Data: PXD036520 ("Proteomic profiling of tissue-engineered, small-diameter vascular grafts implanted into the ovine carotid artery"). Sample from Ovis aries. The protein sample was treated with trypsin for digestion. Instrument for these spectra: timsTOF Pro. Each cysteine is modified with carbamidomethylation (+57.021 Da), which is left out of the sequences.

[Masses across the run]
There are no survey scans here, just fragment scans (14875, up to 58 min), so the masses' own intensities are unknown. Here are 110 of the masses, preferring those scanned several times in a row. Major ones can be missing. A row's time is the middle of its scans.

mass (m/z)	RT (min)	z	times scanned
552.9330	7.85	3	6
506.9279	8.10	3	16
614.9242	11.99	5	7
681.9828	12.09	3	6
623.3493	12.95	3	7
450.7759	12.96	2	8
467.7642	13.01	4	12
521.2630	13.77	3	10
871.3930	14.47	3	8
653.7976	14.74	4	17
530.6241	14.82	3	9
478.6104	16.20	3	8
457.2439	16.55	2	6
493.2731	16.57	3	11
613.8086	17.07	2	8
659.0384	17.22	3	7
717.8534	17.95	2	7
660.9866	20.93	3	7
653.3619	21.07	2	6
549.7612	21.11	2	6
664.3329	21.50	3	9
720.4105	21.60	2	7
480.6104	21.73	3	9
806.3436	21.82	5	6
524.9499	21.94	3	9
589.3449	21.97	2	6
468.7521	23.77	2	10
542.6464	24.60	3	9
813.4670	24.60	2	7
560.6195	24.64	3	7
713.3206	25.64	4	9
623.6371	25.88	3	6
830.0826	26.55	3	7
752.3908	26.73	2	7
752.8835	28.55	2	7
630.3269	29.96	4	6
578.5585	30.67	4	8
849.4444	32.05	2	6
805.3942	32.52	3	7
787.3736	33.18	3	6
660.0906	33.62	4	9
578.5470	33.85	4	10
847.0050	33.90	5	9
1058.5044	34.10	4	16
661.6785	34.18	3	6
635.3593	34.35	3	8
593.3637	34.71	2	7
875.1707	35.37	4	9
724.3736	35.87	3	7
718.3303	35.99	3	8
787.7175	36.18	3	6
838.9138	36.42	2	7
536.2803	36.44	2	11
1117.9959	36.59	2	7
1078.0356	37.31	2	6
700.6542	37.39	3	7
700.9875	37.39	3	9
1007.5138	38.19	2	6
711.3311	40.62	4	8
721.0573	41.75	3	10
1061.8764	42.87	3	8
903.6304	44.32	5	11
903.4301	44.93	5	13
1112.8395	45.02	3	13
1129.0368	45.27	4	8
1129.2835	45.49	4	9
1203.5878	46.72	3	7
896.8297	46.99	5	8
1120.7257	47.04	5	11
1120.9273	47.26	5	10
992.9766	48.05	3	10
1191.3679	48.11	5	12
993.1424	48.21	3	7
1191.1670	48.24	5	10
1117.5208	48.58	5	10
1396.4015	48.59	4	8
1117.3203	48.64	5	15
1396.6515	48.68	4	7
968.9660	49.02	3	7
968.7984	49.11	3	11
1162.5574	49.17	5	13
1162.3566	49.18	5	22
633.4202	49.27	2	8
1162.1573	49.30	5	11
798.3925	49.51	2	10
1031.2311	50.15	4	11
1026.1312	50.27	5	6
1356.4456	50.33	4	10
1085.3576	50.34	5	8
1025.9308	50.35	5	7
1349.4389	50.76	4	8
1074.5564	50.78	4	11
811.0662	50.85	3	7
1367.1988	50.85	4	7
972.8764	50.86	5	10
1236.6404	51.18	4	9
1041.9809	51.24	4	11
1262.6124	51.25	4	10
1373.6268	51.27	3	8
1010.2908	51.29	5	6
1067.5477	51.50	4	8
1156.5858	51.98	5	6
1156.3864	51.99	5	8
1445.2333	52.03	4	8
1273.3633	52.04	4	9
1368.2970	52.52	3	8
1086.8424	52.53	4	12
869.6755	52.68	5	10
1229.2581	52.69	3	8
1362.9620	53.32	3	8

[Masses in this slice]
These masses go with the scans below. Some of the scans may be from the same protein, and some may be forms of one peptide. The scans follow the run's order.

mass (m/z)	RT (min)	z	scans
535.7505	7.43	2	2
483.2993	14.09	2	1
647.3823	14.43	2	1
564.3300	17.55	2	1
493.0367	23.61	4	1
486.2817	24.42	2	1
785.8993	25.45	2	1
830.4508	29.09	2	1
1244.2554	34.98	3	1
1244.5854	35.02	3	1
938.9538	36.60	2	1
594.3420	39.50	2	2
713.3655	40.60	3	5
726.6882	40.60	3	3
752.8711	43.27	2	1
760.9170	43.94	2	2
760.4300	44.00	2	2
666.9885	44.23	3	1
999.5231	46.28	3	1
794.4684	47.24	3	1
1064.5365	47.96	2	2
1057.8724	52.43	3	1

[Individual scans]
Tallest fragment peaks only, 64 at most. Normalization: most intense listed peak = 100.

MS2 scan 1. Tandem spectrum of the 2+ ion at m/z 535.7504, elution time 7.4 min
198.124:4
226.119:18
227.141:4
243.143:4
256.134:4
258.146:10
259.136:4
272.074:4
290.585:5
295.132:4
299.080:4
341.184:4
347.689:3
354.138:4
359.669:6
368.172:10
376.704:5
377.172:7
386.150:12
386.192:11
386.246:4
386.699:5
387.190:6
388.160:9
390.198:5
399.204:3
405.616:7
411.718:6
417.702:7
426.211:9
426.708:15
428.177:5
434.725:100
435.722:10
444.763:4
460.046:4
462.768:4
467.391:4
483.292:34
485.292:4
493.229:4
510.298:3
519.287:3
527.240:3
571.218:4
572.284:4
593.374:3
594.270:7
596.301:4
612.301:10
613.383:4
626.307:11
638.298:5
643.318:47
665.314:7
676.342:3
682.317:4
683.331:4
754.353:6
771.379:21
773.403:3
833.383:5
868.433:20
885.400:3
Assignment: SDPQCPKPAA
Confidence: almost certain
Next best: -
Source protein: Complement C3 (JEQ12_016412, A0A836AC75)
Fragment ions: y(8)²⁺ at 434.725, y(6) at 643.318, y(5) at 483.292, y(7) at 771.379, y(8) at 868.433, internal PQ at 226.119, internal PQC at 386.150, y(6)-NH3 at 626.307, y(7)²⁺ at 386.192, y(3) at 258.146, y(8)-NH3²⁺ at 426.211, y(7)-NH3 at 754.353, b(4) at 428.177, internal PQ-CO at 198.124, y(4) at 386.246, prec-NH3²⁺ at 527.240

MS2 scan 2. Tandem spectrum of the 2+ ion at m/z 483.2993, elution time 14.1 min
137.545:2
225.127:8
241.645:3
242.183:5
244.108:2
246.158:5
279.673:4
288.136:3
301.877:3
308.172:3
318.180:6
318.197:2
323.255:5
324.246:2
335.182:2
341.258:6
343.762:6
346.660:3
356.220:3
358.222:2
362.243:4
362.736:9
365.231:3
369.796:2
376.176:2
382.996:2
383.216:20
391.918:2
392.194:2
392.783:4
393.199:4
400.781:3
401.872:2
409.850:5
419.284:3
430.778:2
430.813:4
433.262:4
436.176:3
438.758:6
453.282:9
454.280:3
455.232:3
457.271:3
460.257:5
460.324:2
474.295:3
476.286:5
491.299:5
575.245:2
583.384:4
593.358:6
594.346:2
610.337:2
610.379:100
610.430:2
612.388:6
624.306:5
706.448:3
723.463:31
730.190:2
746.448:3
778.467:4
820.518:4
Assignment: (ac)-SILKVHAR
Confidence: almost certain
Next best: -
Source protein: phosphopyruvate hydratase (JEQ12_003735, A0A836A8M8)
Fragment ions: y(5) at 610.379, y(6) at 723.463, y(3) at 383.216, b(2)-H2O at 225.127, y(5)-NH3 at 593.358, internal LKV at 341.258, y(2) at 246.158, b(5) at 583.384, prec-H2O²⁺ at 474.295, internal KVH at 365.231, y(6)-NH3 at 706.448, internal VHA at 308.172, y(4)²⁺ at 241.645, b(3) at 356.220

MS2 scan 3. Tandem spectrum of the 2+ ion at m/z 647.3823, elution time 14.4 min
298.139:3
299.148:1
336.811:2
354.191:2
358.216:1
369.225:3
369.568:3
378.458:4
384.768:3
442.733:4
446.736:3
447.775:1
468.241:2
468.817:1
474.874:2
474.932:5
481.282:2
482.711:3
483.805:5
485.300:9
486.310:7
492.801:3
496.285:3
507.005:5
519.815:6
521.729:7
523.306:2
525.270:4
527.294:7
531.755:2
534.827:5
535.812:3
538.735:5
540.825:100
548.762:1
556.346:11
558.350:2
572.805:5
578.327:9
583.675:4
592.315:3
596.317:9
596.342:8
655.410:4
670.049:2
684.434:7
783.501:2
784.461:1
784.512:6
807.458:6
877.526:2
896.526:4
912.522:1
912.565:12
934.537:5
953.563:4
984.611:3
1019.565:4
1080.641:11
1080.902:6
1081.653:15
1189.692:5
Assignment: NVPAEVKAPLQK
Confidence: almost certain
Next best: -
Source protein: Apoptosis-associated speck-like protein containing a CARD (JEQ12_012549, A0A6P3EGG6)
Fragment ions: y(10)²⁺ at 540.825, y(8) at 912.565, y(5) at 556.346, y(10) at 1080.641, y(4) at 485.300, internal PAEVKA at 596.342, y(6) at 684.434, internal PAE at 298.139, b(6)-H2O at 592.315, y(7) at 783.501, y(8)-H2O²⁺ at 447.775

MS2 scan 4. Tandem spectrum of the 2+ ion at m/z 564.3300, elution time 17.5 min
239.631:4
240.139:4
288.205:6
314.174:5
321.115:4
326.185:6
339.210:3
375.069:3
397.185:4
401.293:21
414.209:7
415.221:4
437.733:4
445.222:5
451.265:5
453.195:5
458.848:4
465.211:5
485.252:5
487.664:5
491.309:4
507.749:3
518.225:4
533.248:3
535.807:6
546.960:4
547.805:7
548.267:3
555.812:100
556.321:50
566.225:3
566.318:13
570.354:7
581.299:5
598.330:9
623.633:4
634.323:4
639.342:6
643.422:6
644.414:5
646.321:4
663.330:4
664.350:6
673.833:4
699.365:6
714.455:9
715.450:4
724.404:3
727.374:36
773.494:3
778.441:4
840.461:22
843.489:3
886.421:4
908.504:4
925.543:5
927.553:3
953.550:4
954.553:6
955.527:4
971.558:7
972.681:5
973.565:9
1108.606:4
Assignment: RQEALELIR
Confidence: almost certain
Next best: -
Source protein: Complement C3 (JEQ12_016412, A0A836AC75)
Fragment ions: prec-NH3²⁺ at 555.812, b(6) at 727.374, b(7) at 840.461, y(3) at 401.293, b(5) at 598.330, y(6) at 714.455, y(8) at 971.558, b(3) at 414.209, y(5) at 643.422, y(2) at 288.205, b(5)-NH3 at 581.299, b(4) at 485.252, internal EAL at 314.174, b(8) at 953.550, b(3)-NH3 at 397.185, y(7) at 843.489

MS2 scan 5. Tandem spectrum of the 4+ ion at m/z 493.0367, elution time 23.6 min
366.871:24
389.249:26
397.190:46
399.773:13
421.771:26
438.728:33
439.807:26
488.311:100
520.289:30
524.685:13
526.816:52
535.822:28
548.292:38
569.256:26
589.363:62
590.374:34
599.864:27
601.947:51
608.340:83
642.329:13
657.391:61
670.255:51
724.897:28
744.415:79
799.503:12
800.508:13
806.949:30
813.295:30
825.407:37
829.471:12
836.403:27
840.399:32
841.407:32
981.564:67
Assignment: LSINTQNKRDPLTITVR
Confidence: highly likely
Next best: -
Source protein: Complement C3 (JEQ12_016412, A0A836AC75)
Fragment ions: y(4) at 488.311, y(5) at 589.363, y(9)-H2O²⁺ at 526.816, y(9)²⁺ at 535.822, y(10)²⁺ at 599.864, y(7) at 799.503

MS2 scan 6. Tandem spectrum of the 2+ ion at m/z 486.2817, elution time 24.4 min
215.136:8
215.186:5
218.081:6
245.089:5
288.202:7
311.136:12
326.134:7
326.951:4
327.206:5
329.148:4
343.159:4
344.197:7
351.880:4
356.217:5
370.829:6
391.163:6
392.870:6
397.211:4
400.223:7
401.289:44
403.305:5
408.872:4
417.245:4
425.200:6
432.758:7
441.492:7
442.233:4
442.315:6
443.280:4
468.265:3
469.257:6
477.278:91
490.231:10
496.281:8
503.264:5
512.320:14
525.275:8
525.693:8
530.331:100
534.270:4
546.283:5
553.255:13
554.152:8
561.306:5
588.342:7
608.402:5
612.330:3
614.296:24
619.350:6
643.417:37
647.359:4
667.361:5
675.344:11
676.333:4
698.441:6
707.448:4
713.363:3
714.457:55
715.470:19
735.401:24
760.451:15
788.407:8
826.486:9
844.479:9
Against scan 4, the neutral mass is about 156.10 Da lighter. The peaks in common include that scan's y(2), y(3), y(5) and y(6). Moved by the same mass: scan 4's b(4) to 329.148 (b(3) here), b(5) to 442.233 (b(4) here).
Assignment: QEALELIR
Confidence: almost certain
Next best: -
Source protein: Complement C3 (JEQ12_016412, A0A836AC75)
Fragment ions: y(4) at 530.331, prec-H2O²⁺ at 477.278, y(6) at 714.457, y(3) at 401.289, y(5) at 643.417, y(4)-H2O at 512.320, b(3)-H2O at 311.136, y(2) at 288.202, b(4)-NH3 at 425.200, internal LEL at 356.217, b(3) at 329.148, b(4) at 442.233

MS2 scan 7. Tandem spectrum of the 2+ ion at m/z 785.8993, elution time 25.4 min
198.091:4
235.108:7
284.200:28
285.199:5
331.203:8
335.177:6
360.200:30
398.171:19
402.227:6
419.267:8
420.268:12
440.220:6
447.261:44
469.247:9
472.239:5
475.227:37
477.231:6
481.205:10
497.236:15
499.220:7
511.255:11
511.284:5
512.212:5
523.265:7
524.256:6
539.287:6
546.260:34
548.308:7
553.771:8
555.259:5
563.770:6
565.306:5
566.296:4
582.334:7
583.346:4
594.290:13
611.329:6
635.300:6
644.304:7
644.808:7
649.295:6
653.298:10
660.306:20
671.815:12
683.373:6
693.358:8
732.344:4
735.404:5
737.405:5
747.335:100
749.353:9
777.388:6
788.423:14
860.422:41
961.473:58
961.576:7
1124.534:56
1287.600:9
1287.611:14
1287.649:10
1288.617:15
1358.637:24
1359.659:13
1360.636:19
Assignment: LVAYYTLSNAN(deam)GQR
Confidence: almost certain
Next best: -
Source protein: Complement C3 (JEQ12_016412, A0A836AC75)
Fragment ions: y(7) at 747.335, y(9) at 961.473, y(10) at 1124.534, b(4) at 447.261, y(8) at 860.422, y(4) at 475.227, y(5) at 546.260, y(3) at 360.200, b(3) at 284.200, y(12) at 1358.637, y(6) at 660.306, internal AYY at 398.171, y(11) at 1287.600, b(6)-H2O at 693.358, a(4) at 419.267, y(10)-H2O²⁺ at 553.771, y(11)²⁺ 13C at 644.808, internal AY at 235.108, y(11)²⁺ at 644.304, internal AYYT at 499.220, prec-NH3²⁺ at 777.388, y(11)-H2O²⁺ at 635.300, y(9)-H2O²⁺ at 472.239

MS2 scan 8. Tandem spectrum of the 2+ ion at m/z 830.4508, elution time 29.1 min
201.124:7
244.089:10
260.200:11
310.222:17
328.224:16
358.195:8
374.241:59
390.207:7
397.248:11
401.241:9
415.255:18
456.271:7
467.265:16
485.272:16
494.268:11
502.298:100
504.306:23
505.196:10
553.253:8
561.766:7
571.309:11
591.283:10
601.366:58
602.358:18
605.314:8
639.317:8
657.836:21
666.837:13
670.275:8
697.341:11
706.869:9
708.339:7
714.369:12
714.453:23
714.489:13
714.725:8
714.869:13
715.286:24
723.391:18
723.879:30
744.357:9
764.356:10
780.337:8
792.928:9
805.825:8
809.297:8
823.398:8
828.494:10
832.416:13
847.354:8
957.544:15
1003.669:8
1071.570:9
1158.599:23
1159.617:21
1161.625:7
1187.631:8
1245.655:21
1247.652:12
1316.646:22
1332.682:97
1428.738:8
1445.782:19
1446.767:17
Assignment: TIISSSNENLVQNLK
Confidence: almost certain
Next best: -
Source protein: Uncharacterized protein (LOC114117619, A0AC11D390)
Fragment ions: y(4) at 502.298, y(12) at 1332.682, y(3) at 374.241, y(5) at 601.366, y(6) at 714.453, b(11) at 1158.599, y(11) at 1245.655, y(12)-H2O²⁺ at 657.836, y(13) at 1445.782, y(13)²⁺ at 723.391, b(4) at 415.255, b(3) at 328.224, y(4)-NH3 at 485.272, y(8) at 957.544, y(12)²⁺ at 666.837, b(8) at 832.416, y(13)-NH3²⁺ at 714.869, y(13)-H2O²⁺ at 714.369, b(4)-H2O at 397.248, b(6)-H2O at 571.309, y(2) at 260.200, y(7) at 828.494, y(9) at 1071.570, internal IISS at 401.241, y(13)-NH3 at 1428.738, internal IS at 201.124

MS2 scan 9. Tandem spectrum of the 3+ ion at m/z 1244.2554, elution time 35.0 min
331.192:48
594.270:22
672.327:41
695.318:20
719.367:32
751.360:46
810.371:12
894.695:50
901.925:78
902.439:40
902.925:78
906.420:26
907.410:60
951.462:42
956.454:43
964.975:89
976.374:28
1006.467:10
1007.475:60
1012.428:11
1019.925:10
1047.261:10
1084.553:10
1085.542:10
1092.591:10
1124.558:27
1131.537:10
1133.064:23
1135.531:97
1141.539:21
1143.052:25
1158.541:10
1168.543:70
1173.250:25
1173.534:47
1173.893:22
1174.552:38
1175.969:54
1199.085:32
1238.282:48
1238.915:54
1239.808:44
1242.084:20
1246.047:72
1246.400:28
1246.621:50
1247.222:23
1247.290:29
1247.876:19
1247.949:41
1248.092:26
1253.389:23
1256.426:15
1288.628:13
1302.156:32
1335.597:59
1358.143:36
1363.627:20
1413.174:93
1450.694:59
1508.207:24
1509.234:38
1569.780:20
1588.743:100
Assignment: TLNPEYLGQDGVQREEVPAADLSDQVPDTESETK
Confidence: highly likely
Next best: -
Source protein: Complement C3 (JEQ12_016412, A0A836AC75)
Fragment ions: y(29)²⁺ at 1588.743, b(26)²⁺ at 1413.174, b(17)²⁺ at 964.975, y(17)²⁺ at 901.925, y(19)-NH3²⁺ at 1007.475, y(12) at 1335.597, y(27)²⁺ at 1450.694, b(17)-NH3²⁺ at 956.454, y(18)²⁺ at 951.462, y(25)²⁺ at 1358.143, y(8) at 906.420, b(21)-H2O²⁺ at 1133.064, b(23)²⁺ at 1242.084, b(25)²⁺ at 1363.627, b(20)²⁺ at 1084.553, b(10) at 1131.537, y(21)²⁺ at 1158.541

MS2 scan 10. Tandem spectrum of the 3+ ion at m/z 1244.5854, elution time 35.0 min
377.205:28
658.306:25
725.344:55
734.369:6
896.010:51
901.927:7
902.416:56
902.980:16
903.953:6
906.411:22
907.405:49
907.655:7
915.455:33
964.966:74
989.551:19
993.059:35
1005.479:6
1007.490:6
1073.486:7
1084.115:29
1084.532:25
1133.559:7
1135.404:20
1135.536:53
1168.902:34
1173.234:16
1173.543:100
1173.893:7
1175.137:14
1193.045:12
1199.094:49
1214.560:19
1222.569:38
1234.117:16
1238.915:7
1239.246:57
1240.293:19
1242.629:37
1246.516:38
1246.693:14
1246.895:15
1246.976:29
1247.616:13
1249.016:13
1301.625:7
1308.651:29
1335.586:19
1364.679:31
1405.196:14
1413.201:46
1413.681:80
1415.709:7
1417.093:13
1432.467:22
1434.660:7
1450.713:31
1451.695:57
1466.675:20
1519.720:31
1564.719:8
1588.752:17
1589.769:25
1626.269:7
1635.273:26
Assignment: TLNPEYLGQDGVQREEVPAADLSDQVPDTESETK selected as M+1
Confidence: less likely
Next best: TLN(deam)PEYLGQDGVQREEVPAADLSDQVPDTESETK (less likely); TLNPEYLGQDGVQREEVPAADLSDQ(deam)VPDTESETK (less likely)
Source protein: Complement C3 (JEQ12_016412, A0A836AC75), if the peptide is right
Fragment ions, taking the likeliest candidate: y(26)-NH3²⁺ at 1413.681, b(17)²⁺ at 964.966, b(26)²⁺ at 1413.201, y(22)²⁺ at 1222.569, b(16)²⁺ at 915.455, y(3) at 377.205, b(20)²⁺ at 1084.532, y(8) at 906.411, y(12) at 1335.586, y(29)²⁺ at 1588.752, y(17)²⁺ at 901.927, y(10) at 1133.559, b(13) at 1415.709, y(9) at 1005.479

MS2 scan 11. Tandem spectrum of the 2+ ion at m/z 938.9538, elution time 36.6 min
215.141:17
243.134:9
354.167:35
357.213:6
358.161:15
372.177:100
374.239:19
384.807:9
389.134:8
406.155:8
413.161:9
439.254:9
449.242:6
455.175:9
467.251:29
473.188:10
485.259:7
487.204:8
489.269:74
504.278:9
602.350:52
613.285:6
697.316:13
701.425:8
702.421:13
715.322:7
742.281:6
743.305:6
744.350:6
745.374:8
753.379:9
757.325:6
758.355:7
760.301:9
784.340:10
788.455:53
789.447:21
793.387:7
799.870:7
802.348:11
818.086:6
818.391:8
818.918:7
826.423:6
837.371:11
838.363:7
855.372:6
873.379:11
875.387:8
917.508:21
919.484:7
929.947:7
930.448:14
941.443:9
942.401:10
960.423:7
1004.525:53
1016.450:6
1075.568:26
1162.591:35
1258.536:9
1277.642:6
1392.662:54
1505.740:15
Assignment: ELEIDDSASESVLDQVK
Confidence: almost certain
Next best: -
Source protein: Uncharacterized protein (LOC114117619, A0AC11D390)
Fragment ions: b(3) at 372.177, y(4) at 489.269, y(13) at 1392.662, y(7) at 788.455, y(9) at 1004.525, y(5) at 602.350, b(3)-H2O at 354.167, y(11) at 1162.591, b(4)-H2O at 467.251, y(10) at 1075.568, y(8) at 917.508, y(3) at 374.239, a(2) at 215.141, internal EID at 358.161, y(14) at 1505.740, prec-NH3²⁺ at 930.448, b(6)-H2O at 697.316, b(7) at 802.348, b(8) at 873.379, b(7)-H2O at 784.340, b(9)-H2O at 942.401, internal EIDD at 473.188, y(14)²⁺ at 753.379, b(2) at 243.134, internal DDSA at 389.134, y(6) at 701.425, b(6) at 715.322, prec-H2O²⁺ at 929.947, b(4) at 485.259, b(9) at 960.423, b(8)-H2O at 855.372, y(12) at 1277.642, y(3)-NH3 at 357.213

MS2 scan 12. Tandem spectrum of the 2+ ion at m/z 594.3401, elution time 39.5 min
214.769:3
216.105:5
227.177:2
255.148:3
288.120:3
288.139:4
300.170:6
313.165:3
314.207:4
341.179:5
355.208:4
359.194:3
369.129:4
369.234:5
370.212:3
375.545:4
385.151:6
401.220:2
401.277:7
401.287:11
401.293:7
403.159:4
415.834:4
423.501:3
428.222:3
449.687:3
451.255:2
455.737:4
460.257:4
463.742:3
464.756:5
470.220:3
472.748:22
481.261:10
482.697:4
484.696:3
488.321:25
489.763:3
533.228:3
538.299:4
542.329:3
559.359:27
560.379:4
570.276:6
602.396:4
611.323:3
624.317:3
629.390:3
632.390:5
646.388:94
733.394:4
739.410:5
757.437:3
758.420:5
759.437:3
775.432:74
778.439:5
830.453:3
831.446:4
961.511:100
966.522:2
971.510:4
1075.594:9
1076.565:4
Assignment: ILWESASLLR
Confidence: almost certain
Next best: -
Source protein: Complement C3 (JEQ12_016412, A0A836AC75)
Fragment ions: y(8) at 961.511, y(6) at 646.388, y(7) at 775.432, y(5) at 559.359, y(4) at 488.321, y(8)-NH3²⁺ at 472.748, y(3) at 401.287, y(8)²⁺ at 481.261, internal WES-H2O at 385.151, internal LW at 300.170, internal SLL at 314.207, internal WES at 403.159, internal ESA at 288.120, internal SASL at 359.194, y(5)-NH3 at 542.329, b(5)-H2O at 611.323, b(2) at 227.177

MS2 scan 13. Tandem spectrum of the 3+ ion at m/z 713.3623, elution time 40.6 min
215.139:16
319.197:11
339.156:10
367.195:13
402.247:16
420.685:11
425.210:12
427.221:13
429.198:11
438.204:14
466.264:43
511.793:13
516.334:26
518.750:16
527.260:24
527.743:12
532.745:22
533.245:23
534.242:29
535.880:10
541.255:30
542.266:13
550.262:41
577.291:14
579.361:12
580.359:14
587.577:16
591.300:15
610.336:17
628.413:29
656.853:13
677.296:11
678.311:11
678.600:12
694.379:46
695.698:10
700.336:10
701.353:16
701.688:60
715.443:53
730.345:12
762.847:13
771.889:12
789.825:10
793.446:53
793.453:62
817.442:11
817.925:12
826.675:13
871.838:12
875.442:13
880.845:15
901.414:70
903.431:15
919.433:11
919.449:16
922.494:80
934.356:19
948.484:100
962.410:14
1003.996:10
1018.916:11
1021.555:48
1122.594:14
Assignment: EIFDSRGNPTVEVDLFTAK
Confidence: almost certain
Next best: -
Source protein: phosphopyruvate hydratase (JEQ12_003735, A0A836A8M8)
Fragment ions: y(17)²⁺ at 948.484, y(8) at 922.494, b(8)-H2O at 901.414, y(7) at 793.446, y(9) at 1021.555, y(6) at 694.379, y(4) at 466.264, b(10)-H2O²⁺ at 550.262, y(11)²⁺ at 610.336, a(2) at 215.139, y(10) at 1122.594, internal PTVE at 427.221, y(5) at 579.361, b(6)-H2O at 730.345, y(3) at 319.197, b(8) at 919.433, y(15)²⁺ at 817.442

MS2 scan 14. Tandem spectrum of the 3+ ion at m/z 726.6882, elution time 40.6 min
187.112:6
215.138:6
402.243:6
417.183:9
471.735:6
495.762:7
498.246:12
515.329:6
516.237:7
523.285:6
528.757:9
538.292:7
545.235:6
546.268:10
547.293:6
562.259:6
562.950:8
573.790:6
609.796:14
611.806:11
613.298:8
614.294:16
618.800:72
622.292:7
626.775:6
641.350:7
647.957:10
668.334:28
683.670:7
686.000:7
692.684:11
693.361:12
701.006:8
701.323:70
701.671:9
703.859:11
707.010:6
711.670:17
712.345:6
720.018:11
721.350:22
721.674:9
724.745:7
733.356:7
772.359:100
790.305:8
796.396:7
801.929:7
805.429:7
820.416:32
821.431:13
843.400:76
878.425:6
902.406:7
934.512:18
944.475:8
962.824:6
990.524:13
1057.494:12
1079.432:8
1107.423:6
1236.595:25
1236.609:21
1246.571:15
Assignment: AGYSDKVVIGMDVAASEFYR
Confidence: almost certain
Next best: -
Source protein: phosphopyruvate hydratase (JEQ12_003735, A0A836A8M8)
Fragment ions: y(6) at 772.359, y(7) at 843.400, b(12)²⁺ at 618.800, y(5) at 701.323, b(8) at 820.416, b(13)²⁺ at 668.334, b(12) at 1236.595, b(7) at 721.350, y(4) at 614.294, b(12)-H2O²⁺ at 609.796, b(10) at 990.524, a(7) at 693.361, y(9) at 1057.494, b(14)²⁺ at 703.859, internal IGMD at 417.183, b(10)²⁺ at 495.762, y(8)²⁺ at 471.735

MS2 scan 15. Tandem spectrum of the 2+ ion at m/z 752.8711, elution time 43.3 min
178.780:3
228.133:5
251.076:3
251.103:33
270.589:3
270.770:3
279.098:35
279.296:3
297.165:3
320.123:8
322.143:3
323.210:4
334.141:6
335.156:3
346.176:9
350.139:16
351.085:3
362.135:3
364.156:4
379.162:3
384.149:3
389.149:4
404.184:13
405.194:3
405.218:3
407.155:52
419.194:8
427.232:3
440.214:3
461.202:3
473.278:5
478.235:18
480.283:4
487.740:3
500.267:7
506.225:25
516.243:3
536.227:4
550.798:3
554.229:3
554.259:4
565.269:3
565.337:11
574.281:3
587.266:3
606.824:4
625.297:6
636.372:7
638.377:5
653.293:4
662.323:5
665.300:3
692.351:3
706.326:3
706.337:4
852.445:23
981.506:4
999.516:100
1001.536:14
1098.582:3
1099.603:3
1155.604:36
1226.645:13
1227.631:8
Assignment: DYAGVFTDAGLTFK
Confidence: almost certain
Next best: -
Source protein: Complement C3 (JEQ12_016412, A0A836AC75)
Fragment ions: y(9) at 999.516, b(4) at 407.155, y(11) at 1155.604, b(2) at 279.098, a(2) at 251.103, b(5) at 506.225, y(8) at 852.445, b(3) at 350.139, y(12) at 1226.645, y(5) at 565.337, y(9)²⁺ at 500.267, y(6) at 636.372, a(6) at 625.297, internal AGV at 228.133, b(4)-H2O at 389.149, y(9)-H2O at 981.506, b(6) at 653.293, y(10) at 1098.582, a(3) at 322.143, a(4) at 379.162

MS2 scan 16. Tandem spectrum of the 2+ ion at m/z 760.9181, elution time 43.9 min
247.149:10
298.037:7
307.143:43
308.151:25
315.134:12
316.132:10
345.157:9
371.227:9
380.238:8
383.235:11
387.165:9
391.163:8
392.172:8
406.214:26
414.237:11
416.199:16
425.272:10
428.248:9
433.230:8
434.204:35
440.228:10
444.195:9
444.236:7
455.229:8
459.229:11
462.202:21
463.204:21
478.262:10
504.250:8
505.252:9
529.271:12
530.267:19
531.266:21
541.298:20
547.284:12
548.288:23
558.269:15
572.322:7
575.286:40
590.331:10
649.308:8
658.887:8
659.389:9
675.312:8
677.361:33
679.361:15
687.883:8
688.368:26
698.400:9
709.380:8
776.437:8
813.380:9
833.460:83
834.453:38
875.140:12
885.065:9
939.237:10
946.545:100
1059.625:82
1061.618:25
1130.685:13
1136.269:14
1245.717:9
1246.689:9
Assignment: FGAN(deam)AILGVSLAVCK
Confidence: highly likely
Next best: -
Source protein: phosphopyruvate hydratase (JEQ12_003735, A0A836A8M8)
Fragment ions: y(9) at 946.545, y(8) at 833.460, y(10) at 1059.625, y(2) at 307.143, b(6) at 575.286, a(5) at 434.204, y(6) at 677.361, y(3) at 406.214, b(7) at 688.368, b(5) at 462.202, internal GAN(deam)A at 315.134, y(5) at 590.331, b(5)-H2O at 444.195, y(7) at 776.437, b(4) at 391.163

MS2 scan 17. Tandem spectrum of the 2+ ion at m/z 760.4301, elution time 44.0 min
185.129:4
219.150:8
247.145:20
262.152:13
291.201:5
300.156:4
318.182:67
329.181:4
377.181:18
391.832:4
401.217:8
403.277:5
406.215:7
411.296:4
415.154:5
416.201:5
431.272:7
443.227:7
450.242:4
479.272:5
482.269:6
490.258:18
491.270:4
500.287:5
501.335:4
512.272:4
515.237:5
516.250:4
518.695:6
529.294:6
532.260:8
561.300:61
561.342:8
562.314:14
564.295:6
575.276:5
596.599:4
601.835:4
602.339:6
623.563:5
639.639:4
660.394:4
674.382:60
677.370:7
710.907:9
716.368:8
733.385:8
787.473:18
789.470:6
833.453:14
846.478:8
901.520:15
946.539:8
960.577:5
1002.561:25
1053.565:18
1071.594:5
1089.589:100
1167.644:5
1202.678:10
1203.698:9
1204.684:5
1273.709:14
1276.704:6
Assignment: VFALSTNLIAIDSR
Confidence: almost certain
Next best: -
Source protein: Complement C3 (JEQ12_016412, A0A836AC75)
Fragment ions: y(10) at 1089.589, b(3) at 318.182, y(5) at 561.300, y(6) at 674.382, y(9) at 1002.561, b(2) at 247.145, y(3) at 377.181, y(7) at 787.473, y(4) at 490.258, y(8) at 901.520, y(12) at 1273.709, y(2) at 262.152, y(11) at 1202.678, y(13)²⁺ at 710.907, b(8) at 846.478, b(7) at 733.385, a(2) at 219.150, b(7)-NH3 at 716.368, b(4) at 431.272, y(11)²⁺ 13C at 602.339, y(10)-H2O at 1071.594, b(5)-H2O at 500.287, internal TNL at 329.181, internal AL at 185.129, internal LIAI at 411.296, y(11)²⁺ at 601.835, internal AID at 300.156

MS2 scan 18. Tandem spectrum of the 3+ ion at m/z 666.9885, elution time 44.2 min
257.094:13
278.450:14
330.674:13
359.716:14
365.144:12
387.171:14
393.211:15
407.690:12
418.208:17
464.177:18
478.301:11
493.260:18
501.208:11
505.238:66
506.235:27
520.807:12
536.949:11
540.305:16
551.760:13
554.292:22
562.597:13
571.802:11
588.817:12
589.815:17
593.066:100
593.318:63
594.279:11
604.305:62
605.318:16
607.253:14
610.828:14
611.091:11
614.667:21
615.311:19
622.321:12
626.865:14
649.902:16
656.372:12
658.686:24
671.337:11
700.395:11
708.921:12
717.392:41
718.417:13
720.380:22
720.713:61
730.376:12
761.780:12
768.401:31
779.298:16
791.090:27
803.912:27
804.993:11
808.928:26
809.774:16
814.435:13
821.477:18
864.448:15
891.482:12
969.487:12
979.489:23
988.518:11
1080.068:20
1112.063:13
Assignment: DGGYAWEIKDFLVSQDR
Confidence: almost certain
Next best: -
Source protein: LRP chaperone MESD (JEQ12_007792, A0A836CT65)
Fragment ions: y(4) at 505.238, y(5) at 604.305, y(6) at 717.392, y(12)²⁺ at 768.401, y(13)²⁺ at 803.912, y(8) at 979.489, y(9)²⁺ at 554.292, b(5) at 464.177, y(3) at 418.208, b(7) at 779.298, y(7) at 864.448, y(10)²⁺ at 610.828

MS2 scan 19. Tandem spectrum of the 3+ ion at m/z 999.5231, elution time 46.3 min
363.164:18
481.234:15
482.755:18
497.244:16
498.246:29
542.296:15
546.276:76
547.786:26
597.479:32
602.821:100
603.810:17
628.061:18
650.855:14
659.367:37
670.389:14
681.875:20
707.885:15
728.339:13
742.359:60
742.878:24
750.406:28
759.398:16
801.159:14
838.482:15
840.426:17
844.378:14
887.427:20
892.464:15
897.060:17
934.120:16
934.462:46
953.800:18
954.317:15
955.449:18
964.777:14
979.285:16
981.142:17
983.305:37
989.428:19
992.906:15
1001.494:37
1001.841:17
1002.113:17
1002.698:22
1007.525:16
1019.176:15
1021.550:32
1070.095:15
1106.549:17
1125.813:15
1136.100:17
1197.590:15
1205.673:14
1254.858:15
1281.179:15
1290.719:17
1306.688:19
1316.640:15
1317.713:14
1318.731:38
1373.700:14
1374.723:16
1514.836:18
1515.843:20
Assignment: none found

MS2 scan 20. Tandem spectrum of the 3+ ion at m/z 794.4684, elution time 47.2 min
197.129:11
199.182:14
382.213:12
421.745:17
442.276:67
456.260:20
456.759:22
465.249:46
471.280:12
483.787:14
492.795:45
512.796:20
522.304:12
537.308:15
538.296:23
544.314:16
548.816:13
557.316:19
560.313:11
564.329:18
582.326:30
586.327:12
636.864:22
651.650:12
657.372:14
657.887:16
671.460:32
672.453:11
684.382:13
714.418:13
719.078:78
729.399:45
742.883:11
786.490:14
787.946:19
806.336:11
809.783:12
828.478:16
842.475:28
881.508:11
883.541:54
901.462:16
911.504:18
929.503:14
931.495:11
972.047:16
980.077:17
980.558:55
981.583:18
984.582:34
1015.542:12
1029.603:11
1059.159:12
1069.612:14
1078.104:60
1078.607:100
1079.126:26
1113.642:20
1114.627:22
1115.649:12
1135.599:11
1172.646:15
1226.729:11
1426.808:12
Assignment: LLPVGQTVFISIETPDGVLVKR
Confidence: highly likely
Next best: -
Source protein: Complement C3 (JEQ12_016412, A0A836AC75)
Fragment ions: y(20)²⁺ 13C at 1078.607, y(20)³⁺ at 719.078, y(8)²⁺ at 442.276, y(20)²⁺ at 1078.104, y(8) at 883.541, y(9)²⁺ at 492.795, y(9) at 984.582, y(6) at 671.460, internal PVGQTV at 582.326, y(10) at 1113.642, y(10)²⁺ at 557.316, y(15)-NH3²⁺ at 828.478, y(12)²⁺ at 657.372, y(20)-NH3²⁺ at 1069.612, y(7) at 786.490, y(9)-H2O²⁺ at 483.787, a(2) at 199.182, y(10)-NH3²⁺ at 548.816, internal PVGQ at 382.213, y(13) at 1426.808, y(19)²⁺ at 1029.603, y(11) at 1226.729

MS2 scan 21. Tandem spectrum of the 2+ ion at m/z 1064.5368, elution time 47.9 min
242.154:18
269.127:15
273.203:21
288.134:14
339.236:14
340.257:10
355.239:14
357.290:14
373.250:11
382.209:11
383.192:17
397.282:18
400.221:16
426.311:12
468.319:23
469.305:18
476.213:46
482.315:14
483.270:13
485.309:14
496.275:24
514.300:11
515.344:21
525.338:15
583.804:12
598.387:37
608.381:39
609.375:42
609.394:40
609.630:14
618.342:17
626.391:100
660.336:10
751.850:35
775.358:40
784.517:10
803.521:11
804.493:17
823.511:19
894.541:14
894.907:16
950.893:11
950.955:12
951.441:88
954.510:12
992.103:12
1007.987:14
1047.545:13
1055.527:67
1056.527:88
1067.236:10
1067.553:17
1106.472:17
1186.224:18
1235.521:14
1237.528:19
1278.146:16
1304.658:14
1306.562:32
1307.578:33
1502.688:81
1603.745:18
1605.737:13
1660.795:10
Assignment: ILLQGTPVAEMAEDAIDGER
Confidence: almost certain
Next best: -
Source protein: Complement C3 (JEQ12_016412, A0A836AC75)
Fragment ions: b(6) at 626.391, y(18)²⁺ at 951.441, y(14) at 1502.688, prec-H2O²⁺ at 1055.527, y(4) at 476.213, y(7) at 775.358, b(6)-H2O at 608.381, y(14)²⁺ at 751.850, y(12) at 1306.562, b(4) at 468.319, y(15) at 1603.745, b(8)-H2O at 804.493, y(10) at 1106.472, internal LQGT at 400.221, y(17)²⁺ at 894.907, b(5) at 525.338, y(19)²⁺ at 1007.987, y(11) at 1235.521, b(3) at 340.257, y(6) at 660.336

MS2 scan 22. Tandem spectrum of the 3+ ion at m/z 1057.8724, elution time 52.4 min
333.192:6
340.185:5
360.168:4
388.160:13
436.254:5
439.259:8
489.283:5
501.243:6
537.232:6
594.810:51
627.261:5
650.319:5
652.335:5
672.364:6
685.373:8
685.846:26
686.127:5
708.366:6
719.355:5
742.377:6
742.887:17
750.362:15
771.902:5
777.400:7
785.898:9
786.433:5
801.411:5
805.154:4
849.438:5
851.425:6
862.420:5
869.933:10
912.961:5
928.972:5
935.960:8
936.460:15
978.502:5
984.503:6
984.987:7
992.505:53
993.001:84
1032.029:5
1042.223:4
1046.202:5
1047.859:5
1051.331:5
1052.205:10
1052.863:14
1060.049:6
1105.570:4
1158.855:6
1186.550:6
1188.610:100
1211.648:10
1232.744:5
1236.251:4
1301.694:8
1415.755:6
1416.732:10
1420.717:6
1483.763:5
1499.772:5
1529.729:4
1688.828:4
Assignment: DSLSSHNQFGILALSWNIPELVNM(ox)GVWK
Confidence: almost certain
Next best: -
Source protein: Complement C3 (JEQ12_016412, A0A836AC75)
Fragment ions: y(10) at 1188.610, b(18)²⁺ 13C at 993.001, b(18)²⁺ at 992.505, y(10)²⁺ at 594.810, b(13)²⁺ at 685.846, y(6) at 750.362, b(17)²⁺ 13C at 936.460, internal SWN at 388.160, b(16)-H2O²⁺ at 869.933, prec-NH3³⁺ at 1052.205, b(15)²⁺ at 785.898, b(17)²⁺ at 935.960, y(11) at 1301.694, internal PELV at 439.259, b(14)²⁺ at 742.377, b(11) at 1186.550, b(10)²⁺ at 537.232, internal LSWN at 501.243, y(2) at 333.192, y(12) at 1415.755, y(12)²⁺ at 708.366, y(4) at 489.283, y(13)²⁺ at 801.411, b(14) at 1483.763, b(12)²⁺ at 650.319, b(6) at 627.261, y(7) at 849.438, b(19)-H2O²⁺ at 1032.029, internal IPE at 340.185, y(14) at 1688.828

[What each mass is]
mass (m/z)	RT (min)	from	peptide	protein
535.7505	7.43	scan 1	SDPQCPKPAA	Complement C3 (A0A836AC75)
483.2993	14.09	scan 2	(ac)-SILKVHAR	phosphopyruvate hydratase (A0A836A8M8)
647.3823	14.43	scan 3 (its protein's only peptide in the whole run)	NVPAEVKAPLQK	Apoptosis-associated speck-like protein containing a CARD (A0A6P3EGG6) (rests on one peptide)
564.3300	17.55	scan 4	RQEALELIR	Complement C3 (A0A836AC75)
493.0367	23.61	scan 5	LSINTQNKRDPLTITVR	Complement C3 (A0A836AC75)
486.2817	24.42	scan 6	QEALELIR	Complement C3 (A0A836AC75)
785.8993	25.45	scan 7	LVAYYTLSNAN(deam)GQR	Complement C3 (A0A836AC75)
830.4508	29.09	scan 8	TIISSSNENLVQNLK	Uncharacterized protein (A0AC11D390)
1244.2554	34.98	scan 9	TLNPEYLGQDGVQREEVPAADLSDQVPDTESETK	Complement C3 (A0A836AC75)
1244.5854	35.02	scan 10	TLNPEYLGQDGVQREEVPAADLSDQVPDTESETK selected as M+1 (only a guess)	Complement C3 (A0A836AC75), if the peptide is right
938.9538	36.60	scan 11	ELEIDDSASESVLDQVK	Uncharacterized protein (A0AC11D390)
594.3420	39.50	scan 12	ILWESASLLR	Complement C3 (A0A836AC75)
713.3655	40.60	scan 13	EIFDSRGNPTVEVDLFTAK	phosphopyruvate hydratase (A0A836A8M8)
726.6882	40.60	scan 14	AGYSDKVVIGMDVAASEFYR	phosphopyruvate hydratase (A0A836A8M8)
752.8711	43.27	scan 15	DYAGVFTDAGLTFK	Complement C3 (A0A836AC75)
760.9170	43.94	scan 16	FGAN(deam)AILGVSLAVCK	phosphopyruvate hydratase (A0A836A8M8)
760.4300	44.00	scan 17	VFALSTNLIAIDSR	Complement C3 (A0A836AC75)
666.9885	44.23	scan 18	DGGYAWEIKDFLVSQDR	LRP chaperone MESD (A0A836CT65)
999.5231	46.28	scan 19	unknown	-
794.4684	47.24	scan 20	LLPVGQTVFISIETPDGVLVKR	Complement C3 (A0A836AC75)
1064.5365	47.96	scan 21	ILLQGTPVAEMAEDAIDGER	Complement C3 (A0A836AC75)
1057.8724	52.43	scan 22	DSLSSHNQFGILALSWNIPELVNM(ox)GVWK	Complement C3 (A0A836AC75)

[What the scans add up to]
- Scans 1, 4, 5, 6, 7, 9, 12, 15, 17, 20, 21 and 22: 12 peptides of Complement C3 (JEQ12_016412, A0A836AC75). These scans cover residues 130-179, 382-398, 504-517, 607-620, 631-640, 920-973, 1016-1024, 1059-1072 and 1285-1294 of its 1769 residues. Scan 10 may belong here too.
- Scans 2, 13, 14 and 16: 4 peptides of phosphopyruvate hydratase (JEQ12_003735, A0A836A8M8). These scans cover residues 19-45, 123-137 and 251-270 of its 451 residues.
- Scans 8 and 11: 2 peptides of Uncharacterized protein (LOC114117619, A0AC11D390). These scans cover residues 106-122 and 302-316 of its 328 residues.